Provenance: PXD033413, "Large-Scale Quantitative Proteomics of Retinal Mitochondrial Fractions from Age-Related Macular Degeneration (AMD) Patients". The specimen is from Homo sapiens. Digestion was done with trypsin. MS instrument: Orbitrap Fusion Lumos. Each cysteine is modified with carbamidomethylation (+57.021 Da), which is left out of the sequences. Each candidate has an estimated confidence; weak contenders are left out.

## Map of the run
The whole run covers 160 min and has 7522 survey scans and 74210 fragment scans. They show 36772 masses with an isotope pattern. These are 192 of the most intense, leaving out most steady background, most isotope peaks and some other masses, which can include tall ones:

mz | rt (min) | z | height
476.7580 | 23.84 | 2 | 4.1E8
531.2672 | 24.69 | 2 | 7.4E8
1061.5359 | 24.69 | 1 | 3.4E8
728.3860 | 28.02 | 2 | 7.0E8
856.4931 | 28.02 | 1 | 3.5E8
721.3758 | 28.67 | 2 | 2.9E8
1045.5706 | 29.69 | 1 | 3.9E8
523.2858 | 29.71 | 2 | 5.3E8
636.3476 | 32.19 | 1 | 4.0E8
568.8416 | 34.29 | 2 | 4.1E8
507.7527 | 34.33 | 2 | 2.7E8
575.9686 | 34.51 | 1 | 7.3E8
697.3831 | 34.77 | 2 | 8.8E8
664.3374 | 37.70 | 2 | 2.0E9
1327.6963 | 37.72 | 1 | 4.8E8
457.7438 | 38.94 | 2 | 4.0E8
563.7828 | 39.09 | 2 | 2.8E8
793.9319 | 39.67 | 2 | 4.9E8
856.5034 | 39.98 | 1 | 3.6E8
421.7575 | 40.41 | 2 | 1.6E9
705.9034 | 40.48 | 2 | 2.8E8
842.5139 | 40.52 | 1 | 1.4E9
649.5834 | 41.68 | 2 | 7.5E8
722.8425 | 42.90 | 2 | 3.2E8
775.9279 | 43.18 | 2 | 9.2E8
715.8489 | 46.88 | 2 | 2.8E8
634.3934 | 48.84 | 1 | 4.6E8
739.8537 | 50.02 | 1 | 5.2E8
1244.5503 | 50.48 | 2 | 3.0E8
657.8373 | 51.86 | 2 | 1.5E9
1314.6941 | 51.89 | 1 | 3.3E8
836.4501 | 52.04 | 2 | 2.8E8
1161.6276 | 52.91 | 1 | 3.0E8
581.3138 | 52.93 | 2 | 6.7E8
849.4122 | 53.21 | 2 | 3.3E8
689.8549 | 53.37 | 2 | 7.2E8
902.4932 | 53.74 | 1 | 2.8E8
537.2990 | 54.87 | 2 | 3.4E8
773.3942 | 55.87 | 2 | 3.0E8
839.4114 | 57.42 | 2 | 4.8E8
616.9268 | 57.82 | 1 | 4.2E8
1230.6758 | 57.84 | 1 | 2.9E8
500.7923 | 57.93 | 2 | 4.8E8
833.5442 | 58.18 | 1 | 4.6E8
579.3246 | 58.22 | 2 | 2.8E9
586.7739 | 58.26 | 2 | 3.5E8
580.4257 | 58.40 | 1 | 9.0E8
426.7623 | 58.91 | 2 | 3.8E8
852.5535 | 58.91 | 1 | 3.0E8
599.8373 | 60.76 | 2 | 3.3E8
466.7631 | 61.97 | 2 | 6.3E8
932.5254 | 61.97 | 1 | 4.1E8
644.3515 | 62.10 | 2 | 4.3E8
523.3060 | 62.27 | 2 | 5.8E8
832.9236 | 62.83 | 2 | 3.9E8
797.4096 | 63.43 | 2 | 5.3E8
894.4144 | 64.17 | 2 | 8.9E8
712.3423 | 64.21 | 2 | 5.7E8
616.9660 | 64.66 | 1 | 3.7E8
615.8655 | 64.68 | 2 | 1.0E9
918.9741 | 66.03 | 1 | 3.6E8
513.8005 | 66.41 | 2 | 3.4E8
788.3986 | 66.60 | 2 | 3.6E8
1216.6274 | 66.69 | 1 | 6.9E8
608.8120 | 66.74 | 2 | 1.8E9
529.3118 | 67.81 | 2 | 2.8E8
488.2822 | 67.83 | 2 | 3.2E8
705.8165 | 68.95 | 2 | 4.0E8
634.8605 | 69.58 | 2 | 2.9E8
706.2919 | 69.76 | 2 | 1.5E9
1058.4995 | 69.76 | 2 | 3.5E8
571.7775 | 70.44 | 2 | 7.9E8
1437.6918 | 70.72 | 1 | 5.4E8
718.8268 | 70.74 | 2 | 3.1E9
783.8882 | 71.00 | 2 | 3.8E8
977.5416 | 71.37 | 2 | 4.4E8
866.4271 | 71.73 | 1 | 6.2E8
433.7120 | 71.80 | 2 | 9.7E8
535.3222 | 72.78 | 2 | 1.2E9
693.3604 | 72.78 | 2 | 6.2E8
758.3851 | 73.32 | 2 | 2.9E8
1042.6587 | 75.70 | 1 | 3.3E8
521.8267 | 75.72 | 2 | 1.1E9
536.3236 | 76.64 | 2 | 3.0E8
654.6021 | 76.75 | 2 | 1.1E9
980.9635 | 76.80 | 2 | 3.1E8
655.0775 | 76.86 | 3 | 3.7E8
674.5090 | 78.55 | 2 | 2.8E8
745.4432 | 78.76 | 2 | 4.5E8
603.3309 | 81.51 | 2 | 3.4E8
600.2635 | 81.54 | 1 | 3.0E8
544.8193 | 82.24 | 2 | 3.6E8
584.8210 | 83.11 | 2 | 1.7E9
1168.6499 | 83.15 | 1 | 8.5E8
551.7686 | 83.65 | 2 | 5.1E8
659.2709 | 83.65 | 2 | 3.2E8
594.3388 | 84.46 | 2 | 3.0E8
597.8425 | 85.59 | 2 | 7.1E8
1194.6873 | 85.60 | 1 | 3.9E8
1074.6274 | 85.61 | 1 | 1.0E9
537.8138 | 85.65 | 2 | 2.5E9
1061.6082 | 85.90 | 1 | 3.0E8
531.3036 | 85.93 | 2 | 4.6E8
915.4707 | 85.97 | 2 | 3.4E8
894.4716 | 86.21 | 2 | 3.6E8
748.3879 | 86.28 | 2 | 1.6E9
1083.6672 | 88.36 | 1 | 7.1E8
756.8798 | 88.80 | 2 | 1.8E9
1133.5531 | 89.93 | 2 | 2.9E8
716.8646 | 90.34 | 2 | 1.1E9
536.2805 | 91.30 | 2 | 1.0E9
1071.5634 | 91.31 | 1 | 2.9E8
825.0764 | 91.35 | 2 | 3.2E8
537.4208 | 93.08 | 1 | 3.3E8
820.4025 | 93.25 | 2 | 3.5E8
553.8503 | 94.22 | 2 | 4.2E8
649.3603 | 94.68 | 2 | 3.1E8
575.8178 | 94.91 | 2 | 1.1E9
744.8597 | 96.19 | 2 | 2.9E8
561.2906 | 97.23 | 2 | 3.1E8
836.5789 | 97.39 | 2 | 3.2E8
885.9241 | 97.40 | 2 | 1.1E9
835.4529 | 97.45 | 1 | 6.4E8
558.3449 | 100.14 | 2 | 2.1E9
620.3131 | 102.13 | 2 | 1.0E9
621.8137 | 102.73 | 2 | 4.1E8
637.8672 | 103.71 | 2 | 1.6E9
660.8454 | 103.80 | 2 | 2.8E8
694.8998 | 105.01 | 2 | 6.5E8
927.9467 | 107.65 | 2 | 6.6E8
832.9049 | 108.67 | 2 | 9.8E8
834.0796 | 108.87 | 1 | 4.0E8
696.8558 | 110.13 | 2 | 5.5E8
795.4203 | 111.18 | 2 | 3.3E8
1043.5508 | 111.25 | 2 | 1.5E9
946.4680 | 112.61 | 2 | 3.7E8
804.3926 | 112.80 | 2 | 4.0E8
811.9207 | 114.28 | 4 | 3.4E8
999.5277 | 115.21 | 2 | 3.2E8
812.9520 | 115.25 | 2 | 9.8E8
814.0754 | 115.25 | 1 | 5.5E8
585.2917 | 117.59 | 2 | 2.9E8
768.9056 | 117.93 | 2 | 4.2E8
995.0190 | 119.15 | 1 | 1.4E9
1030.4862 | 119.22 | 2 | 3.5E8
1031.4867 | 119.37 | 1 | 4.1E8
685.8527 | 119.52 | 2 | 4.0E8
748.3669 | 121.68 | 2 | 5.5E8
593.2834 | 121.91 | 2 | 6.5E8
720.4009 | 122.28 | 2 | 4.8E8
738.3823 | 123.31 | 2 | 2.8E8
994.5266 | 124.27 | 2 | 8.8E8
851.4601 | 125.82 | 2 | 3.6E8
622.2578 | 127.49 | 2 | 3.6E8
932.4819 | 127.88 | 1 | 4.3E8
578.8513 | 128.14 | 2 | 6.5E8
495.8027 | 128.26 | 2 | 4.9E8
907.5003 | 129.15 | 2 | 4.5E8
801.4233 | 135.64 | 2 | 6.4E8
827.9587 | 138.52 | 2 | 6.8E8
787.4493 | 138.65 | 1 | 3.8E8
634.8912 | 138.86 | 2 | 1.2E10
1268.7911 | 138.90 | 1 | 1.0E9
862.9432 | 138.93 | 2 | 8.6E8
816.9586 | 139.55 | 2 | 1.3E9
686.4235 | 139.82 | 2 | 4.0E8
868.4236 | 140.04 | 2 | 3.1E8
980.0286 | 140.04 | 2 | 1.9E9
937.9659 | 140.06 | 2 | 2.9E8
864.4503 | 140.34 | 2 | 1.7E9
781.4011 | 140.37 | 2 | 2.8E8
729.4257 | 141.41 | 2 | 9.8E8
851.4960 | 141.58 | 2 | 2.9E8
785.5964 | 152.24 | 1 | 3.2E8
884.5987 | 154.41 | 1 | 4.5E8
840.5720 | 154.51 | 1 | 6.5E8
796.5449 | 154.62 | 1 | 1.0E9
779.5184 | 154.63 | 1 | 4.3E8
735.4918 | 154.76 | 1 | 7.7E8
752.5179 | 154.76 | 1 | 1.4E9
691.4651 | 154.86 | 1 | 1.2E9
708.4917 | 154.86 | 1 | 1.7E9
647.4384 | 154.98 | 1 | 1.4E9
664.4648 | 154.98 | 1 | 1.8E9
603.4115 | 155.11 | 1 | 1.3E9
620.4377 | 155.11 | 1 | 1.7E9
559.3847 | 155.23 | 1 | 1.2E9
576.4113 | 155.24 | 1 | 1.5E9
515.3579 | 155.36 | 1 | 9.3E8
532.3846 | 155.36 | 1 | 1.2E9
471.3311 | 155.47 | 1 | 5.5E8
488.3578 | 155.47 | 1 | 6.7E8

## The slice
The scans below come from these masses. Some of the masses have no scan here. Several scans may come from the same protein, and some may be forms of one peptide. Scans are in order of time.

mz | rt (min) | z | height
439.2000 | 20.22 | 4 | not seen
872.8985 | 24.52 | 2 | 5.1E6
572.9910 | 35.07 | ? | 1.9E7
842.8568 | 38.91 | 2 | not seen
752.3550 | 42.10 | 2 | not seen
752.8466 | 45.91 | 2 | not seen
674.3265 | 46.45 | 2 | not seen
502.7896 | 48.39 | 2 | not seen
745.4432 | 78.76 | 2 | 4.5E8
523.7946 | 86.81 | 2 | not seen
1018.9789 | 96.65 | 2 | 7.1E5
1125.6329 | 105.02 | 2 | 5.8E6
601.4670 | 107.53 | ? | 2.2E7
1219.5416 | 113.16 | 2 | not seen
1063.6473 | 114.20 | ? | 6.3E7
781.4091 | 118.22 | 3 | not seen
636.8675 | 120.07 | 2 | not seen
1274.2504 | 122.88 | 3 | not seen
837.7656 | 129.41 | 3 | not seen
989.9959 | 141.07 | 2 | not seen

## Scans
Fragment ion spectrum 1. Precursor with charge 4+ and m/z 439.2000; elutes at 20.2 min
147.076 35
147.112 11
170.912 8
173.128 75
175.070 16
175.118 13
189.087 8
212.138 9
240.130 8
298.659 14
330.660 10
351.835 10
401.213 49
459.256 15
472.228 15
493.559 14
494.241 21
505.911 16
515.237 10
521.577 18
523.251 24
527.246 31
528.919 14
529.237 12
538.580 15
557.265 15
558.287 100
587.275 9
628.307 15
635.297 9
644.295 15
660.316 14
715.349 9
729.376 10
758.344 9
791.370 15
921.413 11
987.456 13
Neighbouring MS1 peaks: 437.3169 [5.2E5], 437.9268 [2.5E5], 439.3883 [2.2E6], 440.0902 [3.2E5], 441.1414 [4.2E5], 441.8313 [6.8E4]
Assignments:
mz,ion
147.112,y1
523.251,y4
660.316,y5
330.660,y5 2+
493.559,y12 3+
527.246,y13 3+
175.070,b2
459.256,y4-CH4SO
298.659,y5-CH4SO 2+
147.076,a2
Proposed sequence: SSTSRPDAYEHTQM[Oxidation]K (prob. 0.90)

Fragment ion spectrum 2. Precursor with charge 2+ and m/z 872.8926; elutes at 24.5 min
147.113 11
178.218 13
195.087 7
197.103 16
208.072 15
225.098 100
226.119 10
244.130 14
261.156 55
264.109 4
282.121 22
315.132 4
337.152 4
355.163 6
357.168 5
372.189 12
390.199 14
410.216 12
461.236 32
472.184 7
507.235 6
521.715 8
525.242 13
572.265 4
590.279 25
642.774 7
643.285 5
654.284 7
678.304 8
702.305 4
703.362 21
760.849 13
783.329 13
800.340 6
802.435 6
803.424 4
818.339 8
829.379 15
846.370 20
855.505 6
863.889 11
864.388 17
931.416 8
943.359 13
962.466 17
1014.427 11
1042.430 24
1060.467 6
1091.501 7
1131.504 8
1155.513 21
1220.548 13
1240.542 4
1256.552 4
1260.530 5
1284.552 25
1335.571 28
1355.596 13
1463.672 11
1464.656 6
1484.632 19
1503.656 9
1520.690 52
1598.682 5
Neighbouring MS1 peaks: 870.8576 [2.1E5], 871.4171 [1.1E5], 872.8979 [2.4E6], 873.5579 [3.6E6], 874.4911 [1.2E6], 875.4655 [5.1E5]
Assignments:
mz,ion
147.113,y1
261.156,y2
390.199,y3
461.236,y4
590.279,y5
703.362,y6
802.435,y7
962.466,y8
1091.501,y9
1220.548,y10
1335.571,y11
1463.672,y12
1520.690,y13
760.849,y13 2+
829.379,y14 2+
225.098,b2
282.121,b3
410.216,b4
525.242,b5
654.284,b6
783.329,b7
943.359,b8
472.184,b8 2+
1042.430,b9
521.715,b9 2+
1155.513,b10
1284.552,b11
642.774,b11 2+
1355.596,b12
678.304,b12 2+
1484.632,b13
1598.682,b14
244.130,y2-NH3
372.189,y3-H2O
572.265,y5-H2O
1503.656,y13-NH3
264.109,b3-H2O
507.235,b5-H2O
197.103,a2
1014.427,a9
1256.552,a11
863.889,precursor-H2O 2+
864.388,precursor-NH3 2+
195.087,internal-HG
315.132,internal-AEN
Proposed sequence: SHGKDEECVLEAENK (prob. 0.99)

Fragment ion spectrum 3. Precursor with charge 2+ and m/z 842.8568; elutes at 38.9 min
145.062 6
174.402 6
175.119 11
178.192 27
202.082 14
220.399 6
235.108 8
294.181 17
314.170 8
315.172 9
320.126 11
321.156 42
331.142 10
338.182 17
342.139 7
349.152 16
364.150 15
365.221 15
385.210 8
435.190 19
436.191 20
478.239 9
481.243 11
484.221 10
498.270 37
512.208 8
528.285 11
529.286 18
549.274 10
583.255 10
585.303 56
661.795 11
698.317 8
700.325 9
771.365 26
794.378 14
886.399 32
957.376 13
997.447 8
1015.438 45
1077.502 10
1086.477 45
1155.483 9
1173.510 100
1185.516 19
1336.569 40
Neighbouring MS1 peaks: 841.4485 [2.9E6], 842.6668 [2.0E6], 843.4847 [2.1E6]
Assignments:
mz,ion
175.119,y1
498.270,y4
585.303,y5
700.325,y6
771.365,y7
886.399,y8
1015.438,y9
1086.477,y10
1173.510,y11
1336.569,y12
145.062,b2
202.082,b3
349.152,b4
512.208,b5
481.243,y4-NH3
435.190,y8-NH3 2+
1155.483,y11-H2O
331.142,b4-H2O
321.156,a4
484.221,a5
Proposed sequence: SGGFYSAEDADSPPER (prob. 0.99)

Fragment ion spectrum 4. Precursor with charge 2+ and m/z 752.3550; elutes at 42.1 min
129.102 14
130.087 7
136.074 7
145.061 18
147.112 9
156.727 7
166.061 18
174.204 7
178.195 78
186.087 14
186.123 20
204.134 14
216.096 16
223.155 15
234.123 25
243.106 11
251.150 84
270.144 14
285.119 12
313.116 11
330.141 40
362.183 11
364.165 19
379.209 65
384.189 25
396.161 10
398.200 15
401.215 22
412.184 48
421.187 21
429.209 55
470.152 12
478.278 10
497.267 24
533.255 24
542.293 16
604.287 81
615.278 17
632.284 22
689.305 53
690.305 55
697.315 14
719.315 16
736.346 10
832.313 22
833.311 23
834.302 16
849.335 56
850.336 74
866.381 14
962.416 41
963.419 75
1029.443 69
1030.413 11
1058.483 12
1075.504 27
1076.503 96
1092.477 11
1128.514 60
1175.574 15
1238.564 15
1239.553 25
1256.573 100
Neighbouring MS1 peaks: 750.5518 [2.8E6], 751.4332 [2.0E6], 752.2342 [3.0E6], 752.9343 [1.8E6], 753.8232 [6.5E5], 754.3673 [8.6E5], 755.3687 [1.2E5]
Assignments:
mz,ion
147.112,y1
204.134,y2
364.165,y3
421.187,y4
632.284,y6
689.305,y7
849.335,y8
962.416,y9
1075.504,y10
145.061,b2
216.096,b3
330.141,b4
429.209,b5
542.293,b6
129.102,y1-H2O
130.087,y1-NH3
186.123,y2-H2O
832.313,y8-NH3
1058.483,y10-NH3
313.116,b4-NH3
412.184,b5-NH3
401.215,a5
833.311,y8-NH3 M+1
Proposed sequence: SGANVLICGPNGCGK (prob. 0.99)

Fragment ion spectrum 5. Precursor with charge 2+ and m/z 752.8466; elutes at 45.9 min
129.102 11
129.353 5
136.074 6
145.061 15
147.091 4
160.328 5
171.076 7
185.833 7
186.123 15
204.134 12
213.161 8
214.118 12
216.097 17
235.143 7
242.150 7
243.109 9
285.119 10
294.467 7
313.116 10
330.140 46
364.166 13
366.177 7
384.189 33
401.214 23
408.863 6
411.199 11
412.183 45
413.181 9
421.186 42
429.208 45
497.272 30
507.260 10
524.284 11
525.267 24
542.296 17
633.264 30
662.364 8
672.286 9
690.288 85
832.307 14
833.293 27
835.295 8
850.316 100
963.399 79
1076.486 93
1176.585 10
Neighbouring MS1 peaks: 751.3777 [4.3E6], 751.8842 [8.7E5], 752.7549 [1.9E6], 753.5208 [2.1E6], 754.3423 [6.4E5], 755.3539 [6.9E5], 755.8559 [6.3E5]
Against scan 4, this peptide measures about 0.98 Da heavier. Shared peaks include scan 4's b2, b3, b4, b5, b6, y2, y3 and y4. Shifted by that mass: scan 4's y6 to 633.264, y7 to 690.288, y8 to 850.316, y9 to 963.399, y10 to 1076.486.
Assignments:
mz,ion
204.134,y2
364.166,y3
421.186,y4
633.264,y6
690.288,y7
850.316,y8
963.399,y9
1076.486,y10
145.061,b2
216.097,b3
330.140,b4
429.208,b5
542.296,b6
129.102,y1-H2O
186.123,y2-H2O
833.293,y8-NH3
313.116,b4-NH3
411.199,b5-H2O
412.183,b5-NH3
524.284,b6-H2O
525.267,b6-NH3
401.214,a5
213.161,internal-VL
214.118,internal-NV
243.109,internal-GAN
Proposed sequence: SGANVLICGPN[Deamidated]GCGK (prob. 0.98)

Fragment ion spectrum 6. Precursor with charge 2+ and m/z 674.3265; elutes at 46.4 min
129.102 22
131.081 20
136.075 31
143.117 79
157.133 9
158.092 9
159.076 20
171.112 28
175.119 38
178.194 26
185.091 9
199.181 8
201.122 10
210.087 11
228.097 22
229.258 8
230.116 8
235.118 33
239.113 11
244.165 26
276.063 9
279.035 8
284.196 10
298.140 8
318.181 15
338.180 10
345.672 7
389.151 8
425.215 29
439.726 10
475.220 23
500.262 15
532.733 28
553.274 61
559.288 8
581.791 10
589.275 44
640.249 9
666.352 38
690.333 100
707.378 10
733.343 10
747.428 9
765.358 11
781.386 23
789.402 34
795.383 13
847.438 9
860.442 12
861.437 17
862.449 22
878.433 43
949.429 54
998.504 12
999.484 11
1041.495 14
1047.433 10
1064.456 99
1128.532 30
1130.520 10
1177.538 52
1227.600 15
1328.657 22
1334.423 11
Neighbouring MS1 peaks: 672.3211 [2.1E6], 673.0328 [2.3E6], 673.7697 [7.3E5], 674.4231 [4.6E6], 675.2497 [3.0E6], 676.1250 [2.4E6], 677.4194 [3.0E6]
Assignments:
mz,ion
175.119,y1
338.180,y2
425.215,y3
553.274,y4
690.333,y5
345.672,y5 2+
789.402,y6
949.429,y7
475.220,y7 2+
1064.456,y8
532.733,y8 2+
1177.538,y9
589.275,y9 2+
171.112,b2
284.196,b3
795.383,b7
158.092,y1-NH3
1047.433,y8-NH3
143.117,a2
276.063,internal-DC
389.151,internal-LDC
136.075,immonium Y
Proposed sequence: GILDCVHQSYR (prob. 0.99)

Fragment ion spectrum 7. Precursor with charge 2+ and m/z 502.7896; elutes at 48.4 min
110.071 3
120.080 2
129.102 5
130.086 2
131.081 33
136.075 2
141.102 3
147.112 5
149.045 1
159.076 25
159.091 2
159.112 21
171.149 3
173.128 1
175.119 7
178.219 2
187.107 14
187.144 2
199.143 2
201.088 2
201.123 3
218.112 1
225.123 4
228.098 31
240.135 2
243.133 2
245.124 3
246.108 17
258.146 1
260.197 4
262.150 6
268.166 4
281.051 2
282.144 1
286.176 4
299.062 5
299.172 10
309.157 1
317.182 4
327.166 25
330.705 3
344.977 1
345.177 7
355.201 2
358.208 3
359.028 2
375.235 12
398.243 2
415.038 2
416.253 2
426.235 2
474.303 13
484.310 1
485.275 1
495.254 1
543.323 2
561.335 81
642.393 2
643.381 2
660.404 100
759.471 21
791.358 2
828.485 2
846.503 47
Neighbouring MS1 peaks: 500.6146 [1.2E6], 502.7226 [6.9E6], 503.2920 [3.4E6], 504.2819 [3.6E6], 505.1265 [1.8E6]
Assignments:
mz,ion
175.119,y1
262.150,y2
375.235,y3
474.303,y4
561.335,y5
660.404,y6
330.705,y6 2+
759.471,y7
846.503,y8
159.076,b2
246.108,b3
345.177,b4
245.124,y2-NH3
358.208,y3-NH3
543.323,y5-H2O
642.393,y6-H2O
643.381,y6-NH3
228.098,b3-H2O
327.166,b4-H2O
426.235,b5-H2O
131.081,a2
218.112,a3
317.182,a4
159.112,internal-SV-CO
171.149,internal-VV-CO
173.128,internal-IS-CO
187.107,internal-SV
199.143,internal-VV
201.123,internal-IS
240.135,internal-ASV-H2O
258.146,internal-ASV
268.166,internal-SVV-H2O
286.176,internal-SVV
Proposed sequence: SASVVSVISR (prob. 0.99)

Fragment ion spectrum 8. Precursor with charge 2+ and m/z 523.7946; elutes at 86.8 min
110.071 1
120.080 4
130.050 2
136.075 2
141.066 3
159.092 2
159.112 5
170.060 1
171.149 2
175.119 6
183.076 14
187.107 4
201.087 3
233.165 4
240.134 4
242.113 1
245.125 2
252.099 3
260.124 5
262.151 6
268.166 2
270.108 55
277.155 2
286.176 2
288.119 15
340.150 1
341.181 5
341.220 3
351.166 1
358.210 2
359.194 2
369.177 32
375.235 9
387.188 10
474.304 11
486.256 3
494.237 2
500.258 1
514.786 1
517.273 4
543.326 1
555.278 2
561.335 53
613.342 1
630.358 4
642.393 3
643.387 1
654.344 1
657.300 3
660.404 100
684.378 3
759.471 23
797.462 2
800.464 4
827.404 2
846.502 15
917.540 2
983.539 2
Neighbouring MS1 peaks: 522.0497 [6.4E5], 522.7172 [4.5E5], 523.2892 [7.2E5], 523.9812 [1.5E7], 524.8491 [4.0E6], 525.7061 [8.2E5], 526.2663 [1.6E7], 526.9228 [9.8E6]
Relative to scan 7, the neutral mass is about 42.01 Da heavier. Recurring here: scan 7's y1, y2, y3, y4, y5, y6, y7 and y8. Moved by the same mass: that scan's b2 to 201.087, b3 to 288.119, b4 to 387.188.
Assignments:
mz,ion
175.119,y1
262.151,y2
375.235,y3
474.304,y4
561.335,y5
660.404,y6
759.471,y7
846.502,y8
917.540,y9
130.050,b1
201.087,b2
288.119,b3
387.188,b4
486.256,b5
245.125,y2-NH3
358.210,y3-NH3
543.326,y5-H2O
642.393,y6-H2O
183.076,b2-H2O
270.108,b3-H2O
369.177,b4-H2O
555.278,b6-H2O
654.344,b7-H2O
260.124,a3
359.194,a4
514.786,precursor-H2O 2+
159.112,internal-SV-CO
187.107,internal-SV
268.166,internal-SVV-H2O
286.176,internal-SVV
Proposed sequence: [Acetyl]-SASVVSVISR (prob. 0.99)
Looks chimeric with: FINPDWIALHTSR (3+), giving y4 500.258, y5 613.342, y6 684.378, y7 797.462, y8 983.539

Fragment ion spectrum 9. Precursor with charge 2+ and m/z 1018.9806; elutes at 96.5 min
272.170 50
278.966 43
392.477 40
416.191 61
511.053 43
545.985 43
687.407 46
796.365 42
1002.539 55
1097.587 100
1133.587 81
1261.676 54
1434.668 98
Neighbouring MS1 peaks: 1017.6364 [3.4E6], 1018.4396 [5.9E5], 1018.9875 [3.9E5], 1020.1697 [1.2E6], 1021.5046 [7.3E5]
Assignments:
mz,ion
687.407,y6
1002.539,y9
1133.587,y10
1261.676,y11
Proposed sequence: VCQDCIQMVTDIQTAVR (prob. 0.75) / something else (prob. 0.25)

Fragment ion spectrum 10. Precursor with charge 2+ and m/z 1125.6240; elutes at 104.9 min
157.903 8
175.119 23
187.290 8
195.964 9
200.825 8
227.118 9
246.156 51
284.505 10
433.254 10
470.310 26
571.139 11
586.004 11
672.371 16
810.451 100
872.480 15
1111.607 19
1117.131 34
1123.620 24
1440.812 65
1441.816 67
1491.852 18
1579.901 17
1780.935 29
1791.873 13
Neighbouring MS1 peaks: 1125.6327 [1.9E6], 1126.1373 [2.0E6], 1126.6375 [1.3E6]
Assignments:
mz,ion
175.119,y1
246.156,y2
672.371,y6
872.480,y8
1440.812,y14
1780.935,y17
470.310,b4
810.451,b7
1123.620,b10
1491.852,b14
1117.131,precursor-NH3 2+
1441.816,y14 M+1
Proposed sequence: LLSRPQDALEGVVLSPSLEAR (prob. 0.90)

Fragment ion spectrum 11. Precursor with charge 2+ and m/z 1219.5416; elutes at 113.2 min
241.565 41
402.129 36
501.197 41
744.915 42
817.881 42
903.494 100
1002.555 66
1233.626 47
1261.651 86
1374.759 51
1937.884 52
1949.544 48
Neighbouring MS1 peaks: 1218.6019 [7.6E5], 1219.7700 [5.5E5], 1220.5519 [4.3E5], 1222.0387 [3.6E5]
Assignments:
mz,ion
903.494,y8
1002.555,y9
1261.651,y11
1374.759,y12
1937.884,y16
402.129,b4
501.197,b5
Proposed sequence: DNGDVCQDCIQMVTDIQTAVR (prob. 0.90)

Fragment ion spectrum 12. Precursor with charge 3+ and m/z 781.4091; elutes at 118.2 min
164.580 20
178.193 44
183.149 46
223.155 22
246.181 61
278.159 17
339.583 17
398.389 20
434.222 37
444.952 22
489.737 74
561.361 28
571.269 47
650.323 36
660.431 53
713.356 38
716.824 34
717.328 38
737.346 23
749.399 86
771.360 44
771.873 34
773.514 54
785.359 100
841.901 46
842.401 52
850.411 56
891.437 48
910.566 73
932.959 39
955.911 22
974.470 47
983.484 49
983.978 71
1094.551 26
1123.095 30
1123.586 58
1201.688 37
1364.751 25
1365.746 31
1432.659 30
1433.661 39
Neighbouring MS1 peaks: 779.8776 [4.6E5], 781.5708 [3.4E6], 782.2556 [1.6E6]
Assignments:
mz,ion
246.181,y2
561.361,y5
660.431,y6
773.514,y7
910.566,y8
1201.688,y10
1364.751,y11
1123.095,y18 2+
713.356,b6
850.411,b7
489.737,b8 2+
571.269,b9 2+
1432.659,b11
716.824,b11 2+
785.359,b12 2+
841.901,b13 2+
891.437,b14 2+
932.959,b15-H2O 2+
983.484,b16-H2O 2+
983.978,b16-NH3 2+
717.328,b11 2+ M+1
842.401,b13 2+ M+1
1365.746,y11 M+1
1433.661,b11 M+1
Proposed sequence: PPIEEFHQYYQHIVTTLVK (prob. 0.99)

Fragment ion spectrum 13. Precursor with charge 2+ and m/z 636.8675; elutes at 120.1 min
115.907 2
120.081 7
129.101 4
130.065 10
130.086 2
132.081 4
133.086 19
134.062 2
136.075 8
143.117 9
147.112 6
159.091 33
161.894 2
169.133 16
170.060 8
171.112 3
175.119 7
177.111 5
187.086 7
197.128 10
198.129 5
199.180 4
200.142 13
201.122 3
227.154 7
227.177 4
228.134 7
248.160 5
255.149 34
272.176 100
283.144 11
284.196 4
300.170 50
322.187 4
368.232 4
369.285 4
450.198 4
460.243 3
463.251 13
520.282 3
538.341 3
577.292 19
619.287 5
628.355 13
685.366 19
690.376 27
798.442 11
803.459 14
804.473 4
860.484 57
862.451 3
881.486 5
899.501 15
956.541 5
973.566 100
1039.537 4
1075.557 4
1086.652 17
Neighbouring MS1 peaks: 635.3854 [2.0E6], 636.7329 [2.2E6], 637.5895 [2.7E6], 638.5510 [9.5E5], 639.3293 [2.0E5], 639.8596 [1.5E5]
Assignments:
mz,ion
147.112,y1
248.160,y2
463.251,y4
577.292,y5
690.376,y6
803.459,y7
860.484,y8
973.566,y9
1086.652,y10
300.170,b2
129.101,y1-H2O
130.086,y1-NH3
956.541,y9-NH3
272.176,a2
628.355,precursor-NH3 2+
143.117,internal-LG-CO
171.112,internal-LG
199.180,internal-LL-CO
227.177,internal-LL
228.134,internal-LN
284.196,internal-LLG
159.091,immonium W
Proposed sequence: WLLGLLNSQTK (prob. 0.99)

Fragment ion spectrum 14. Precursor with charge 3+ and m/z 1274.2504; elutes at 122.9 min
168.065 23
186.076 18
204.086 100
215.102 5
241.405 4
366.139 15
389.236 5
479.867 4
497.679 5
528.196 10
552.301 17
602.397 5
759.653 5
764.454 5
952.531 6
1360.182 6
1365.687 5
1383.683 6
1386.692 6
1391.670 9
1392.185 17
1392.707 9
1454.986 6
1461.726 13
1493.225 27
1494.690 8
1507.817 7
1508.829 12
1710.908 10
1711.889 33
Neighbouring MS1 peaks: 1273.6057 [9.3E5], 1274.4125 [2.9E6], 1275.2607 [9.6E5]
Assignments: none
Proposed sequence: none found

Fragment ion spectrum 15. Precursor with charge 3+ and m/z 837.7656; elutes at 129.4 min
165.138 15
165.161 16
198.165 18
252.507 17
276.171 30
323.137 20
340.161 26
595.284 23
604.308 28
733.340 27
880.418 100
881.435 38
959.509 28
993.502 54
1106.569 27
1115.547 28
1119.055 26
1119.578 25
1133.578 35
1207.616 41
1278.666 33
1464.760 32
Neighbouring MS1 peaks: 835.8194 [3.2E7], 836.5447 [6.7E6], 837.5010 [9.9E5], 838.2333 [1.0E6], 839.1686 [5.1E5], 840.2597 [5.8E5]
Assignments:
mz,ion
604.308,y5
733.340,y6
880.418,y7
993.502,y8
1106.569,y9
1207.616,y10
1278.666,y11
1464.760,y13
276.171,b2
595.284,b5
340.161,internal-PNQ
Proposed sequence: FKGFDPNQLSVATLLFEGDREK (prob. 0.90)

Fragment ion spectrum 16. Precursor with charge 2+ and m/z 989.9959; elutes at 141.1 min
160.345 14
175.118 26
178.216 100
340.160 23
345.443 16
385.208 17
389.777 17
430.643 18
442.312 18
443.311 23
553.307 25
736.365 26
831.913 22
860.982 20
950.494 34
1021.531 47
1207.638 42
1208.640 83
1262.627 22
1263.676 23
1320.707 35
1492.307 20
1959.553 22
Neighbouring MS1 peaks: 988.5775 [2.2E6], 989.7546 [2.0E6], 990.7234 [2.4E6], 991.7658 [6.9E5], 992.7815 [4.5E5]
Assignments:
mz,ion
175.118,y1
736.365,y6
950.494,y8
1021.531,y9
1207.638,y11
1320.707,y12
340.160,internal-PNQ
Proposed sequence: GFDPNQLSVATLLFEGDR (prob. 0.90)

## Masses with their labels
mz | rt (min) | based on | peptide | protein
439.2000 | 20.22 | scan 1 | SSTSRPDAYEHTQM[Oxidation]K | BCAP29
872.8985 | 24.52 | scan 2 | SHGKDEECVLEAENK | BCAP29
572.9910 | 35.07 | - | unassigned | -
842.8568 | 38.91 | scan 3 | SGGFYSAEDADSPPER | SPATA20
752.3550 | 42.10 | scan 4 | SGANVLICGPNGCGK | ABCD3
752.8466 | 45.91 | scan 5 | SGANVLICGPN[Deamidated]GCGK | ABCD3
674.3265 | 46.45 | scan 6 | GILDCVHQSYR | SLC25A29
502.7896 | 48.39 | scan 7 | SASVVSVISR | DAD1
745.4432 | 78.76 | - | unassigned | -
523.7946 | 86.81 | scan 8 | [Acetyl]-SASVVSVISR | DAD1
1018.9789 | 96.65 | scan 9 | VCQDCIQMVTDIQTAVR (uncertain) | PSAP, if the peptide is right
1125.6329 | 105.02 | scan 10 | LLSRPQDALEGVVLSPSLEAR | ATAD3A
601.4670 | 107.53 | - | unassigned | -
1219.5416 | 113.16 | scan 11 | DNGDVCQDCIQMVTDIQTAVR | PSAP
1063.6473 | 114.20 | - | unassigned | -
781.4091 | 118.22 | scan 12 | PPIEEFHQYYQHIVTTLVK | PCYOX1
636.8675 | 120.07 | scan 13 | WLLGLLNSQTK | MLYCD
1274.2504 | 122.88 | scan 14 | unassigned | -
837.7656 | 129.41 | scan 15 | FKGFDPNQLSVATLLFEGDREK | AGPS
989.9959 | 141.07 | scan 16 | GFDPNQLSVATLLFEGDR | AGPS

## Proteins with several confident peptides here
- Scans 1 and 2: 2 peptides of B-cell receptor-associated protein 29 (BCAP29, Q9UHQ4). These scans cover residues 82-96 and 164-178 of its 241 residues.
- Scans 15 and 16: 2 peptides of Alkyldihydroxyacetonephosphate synthase, peroxisomal (AGPS, O00116). These scans cover residues 455-476 of its 658 residues.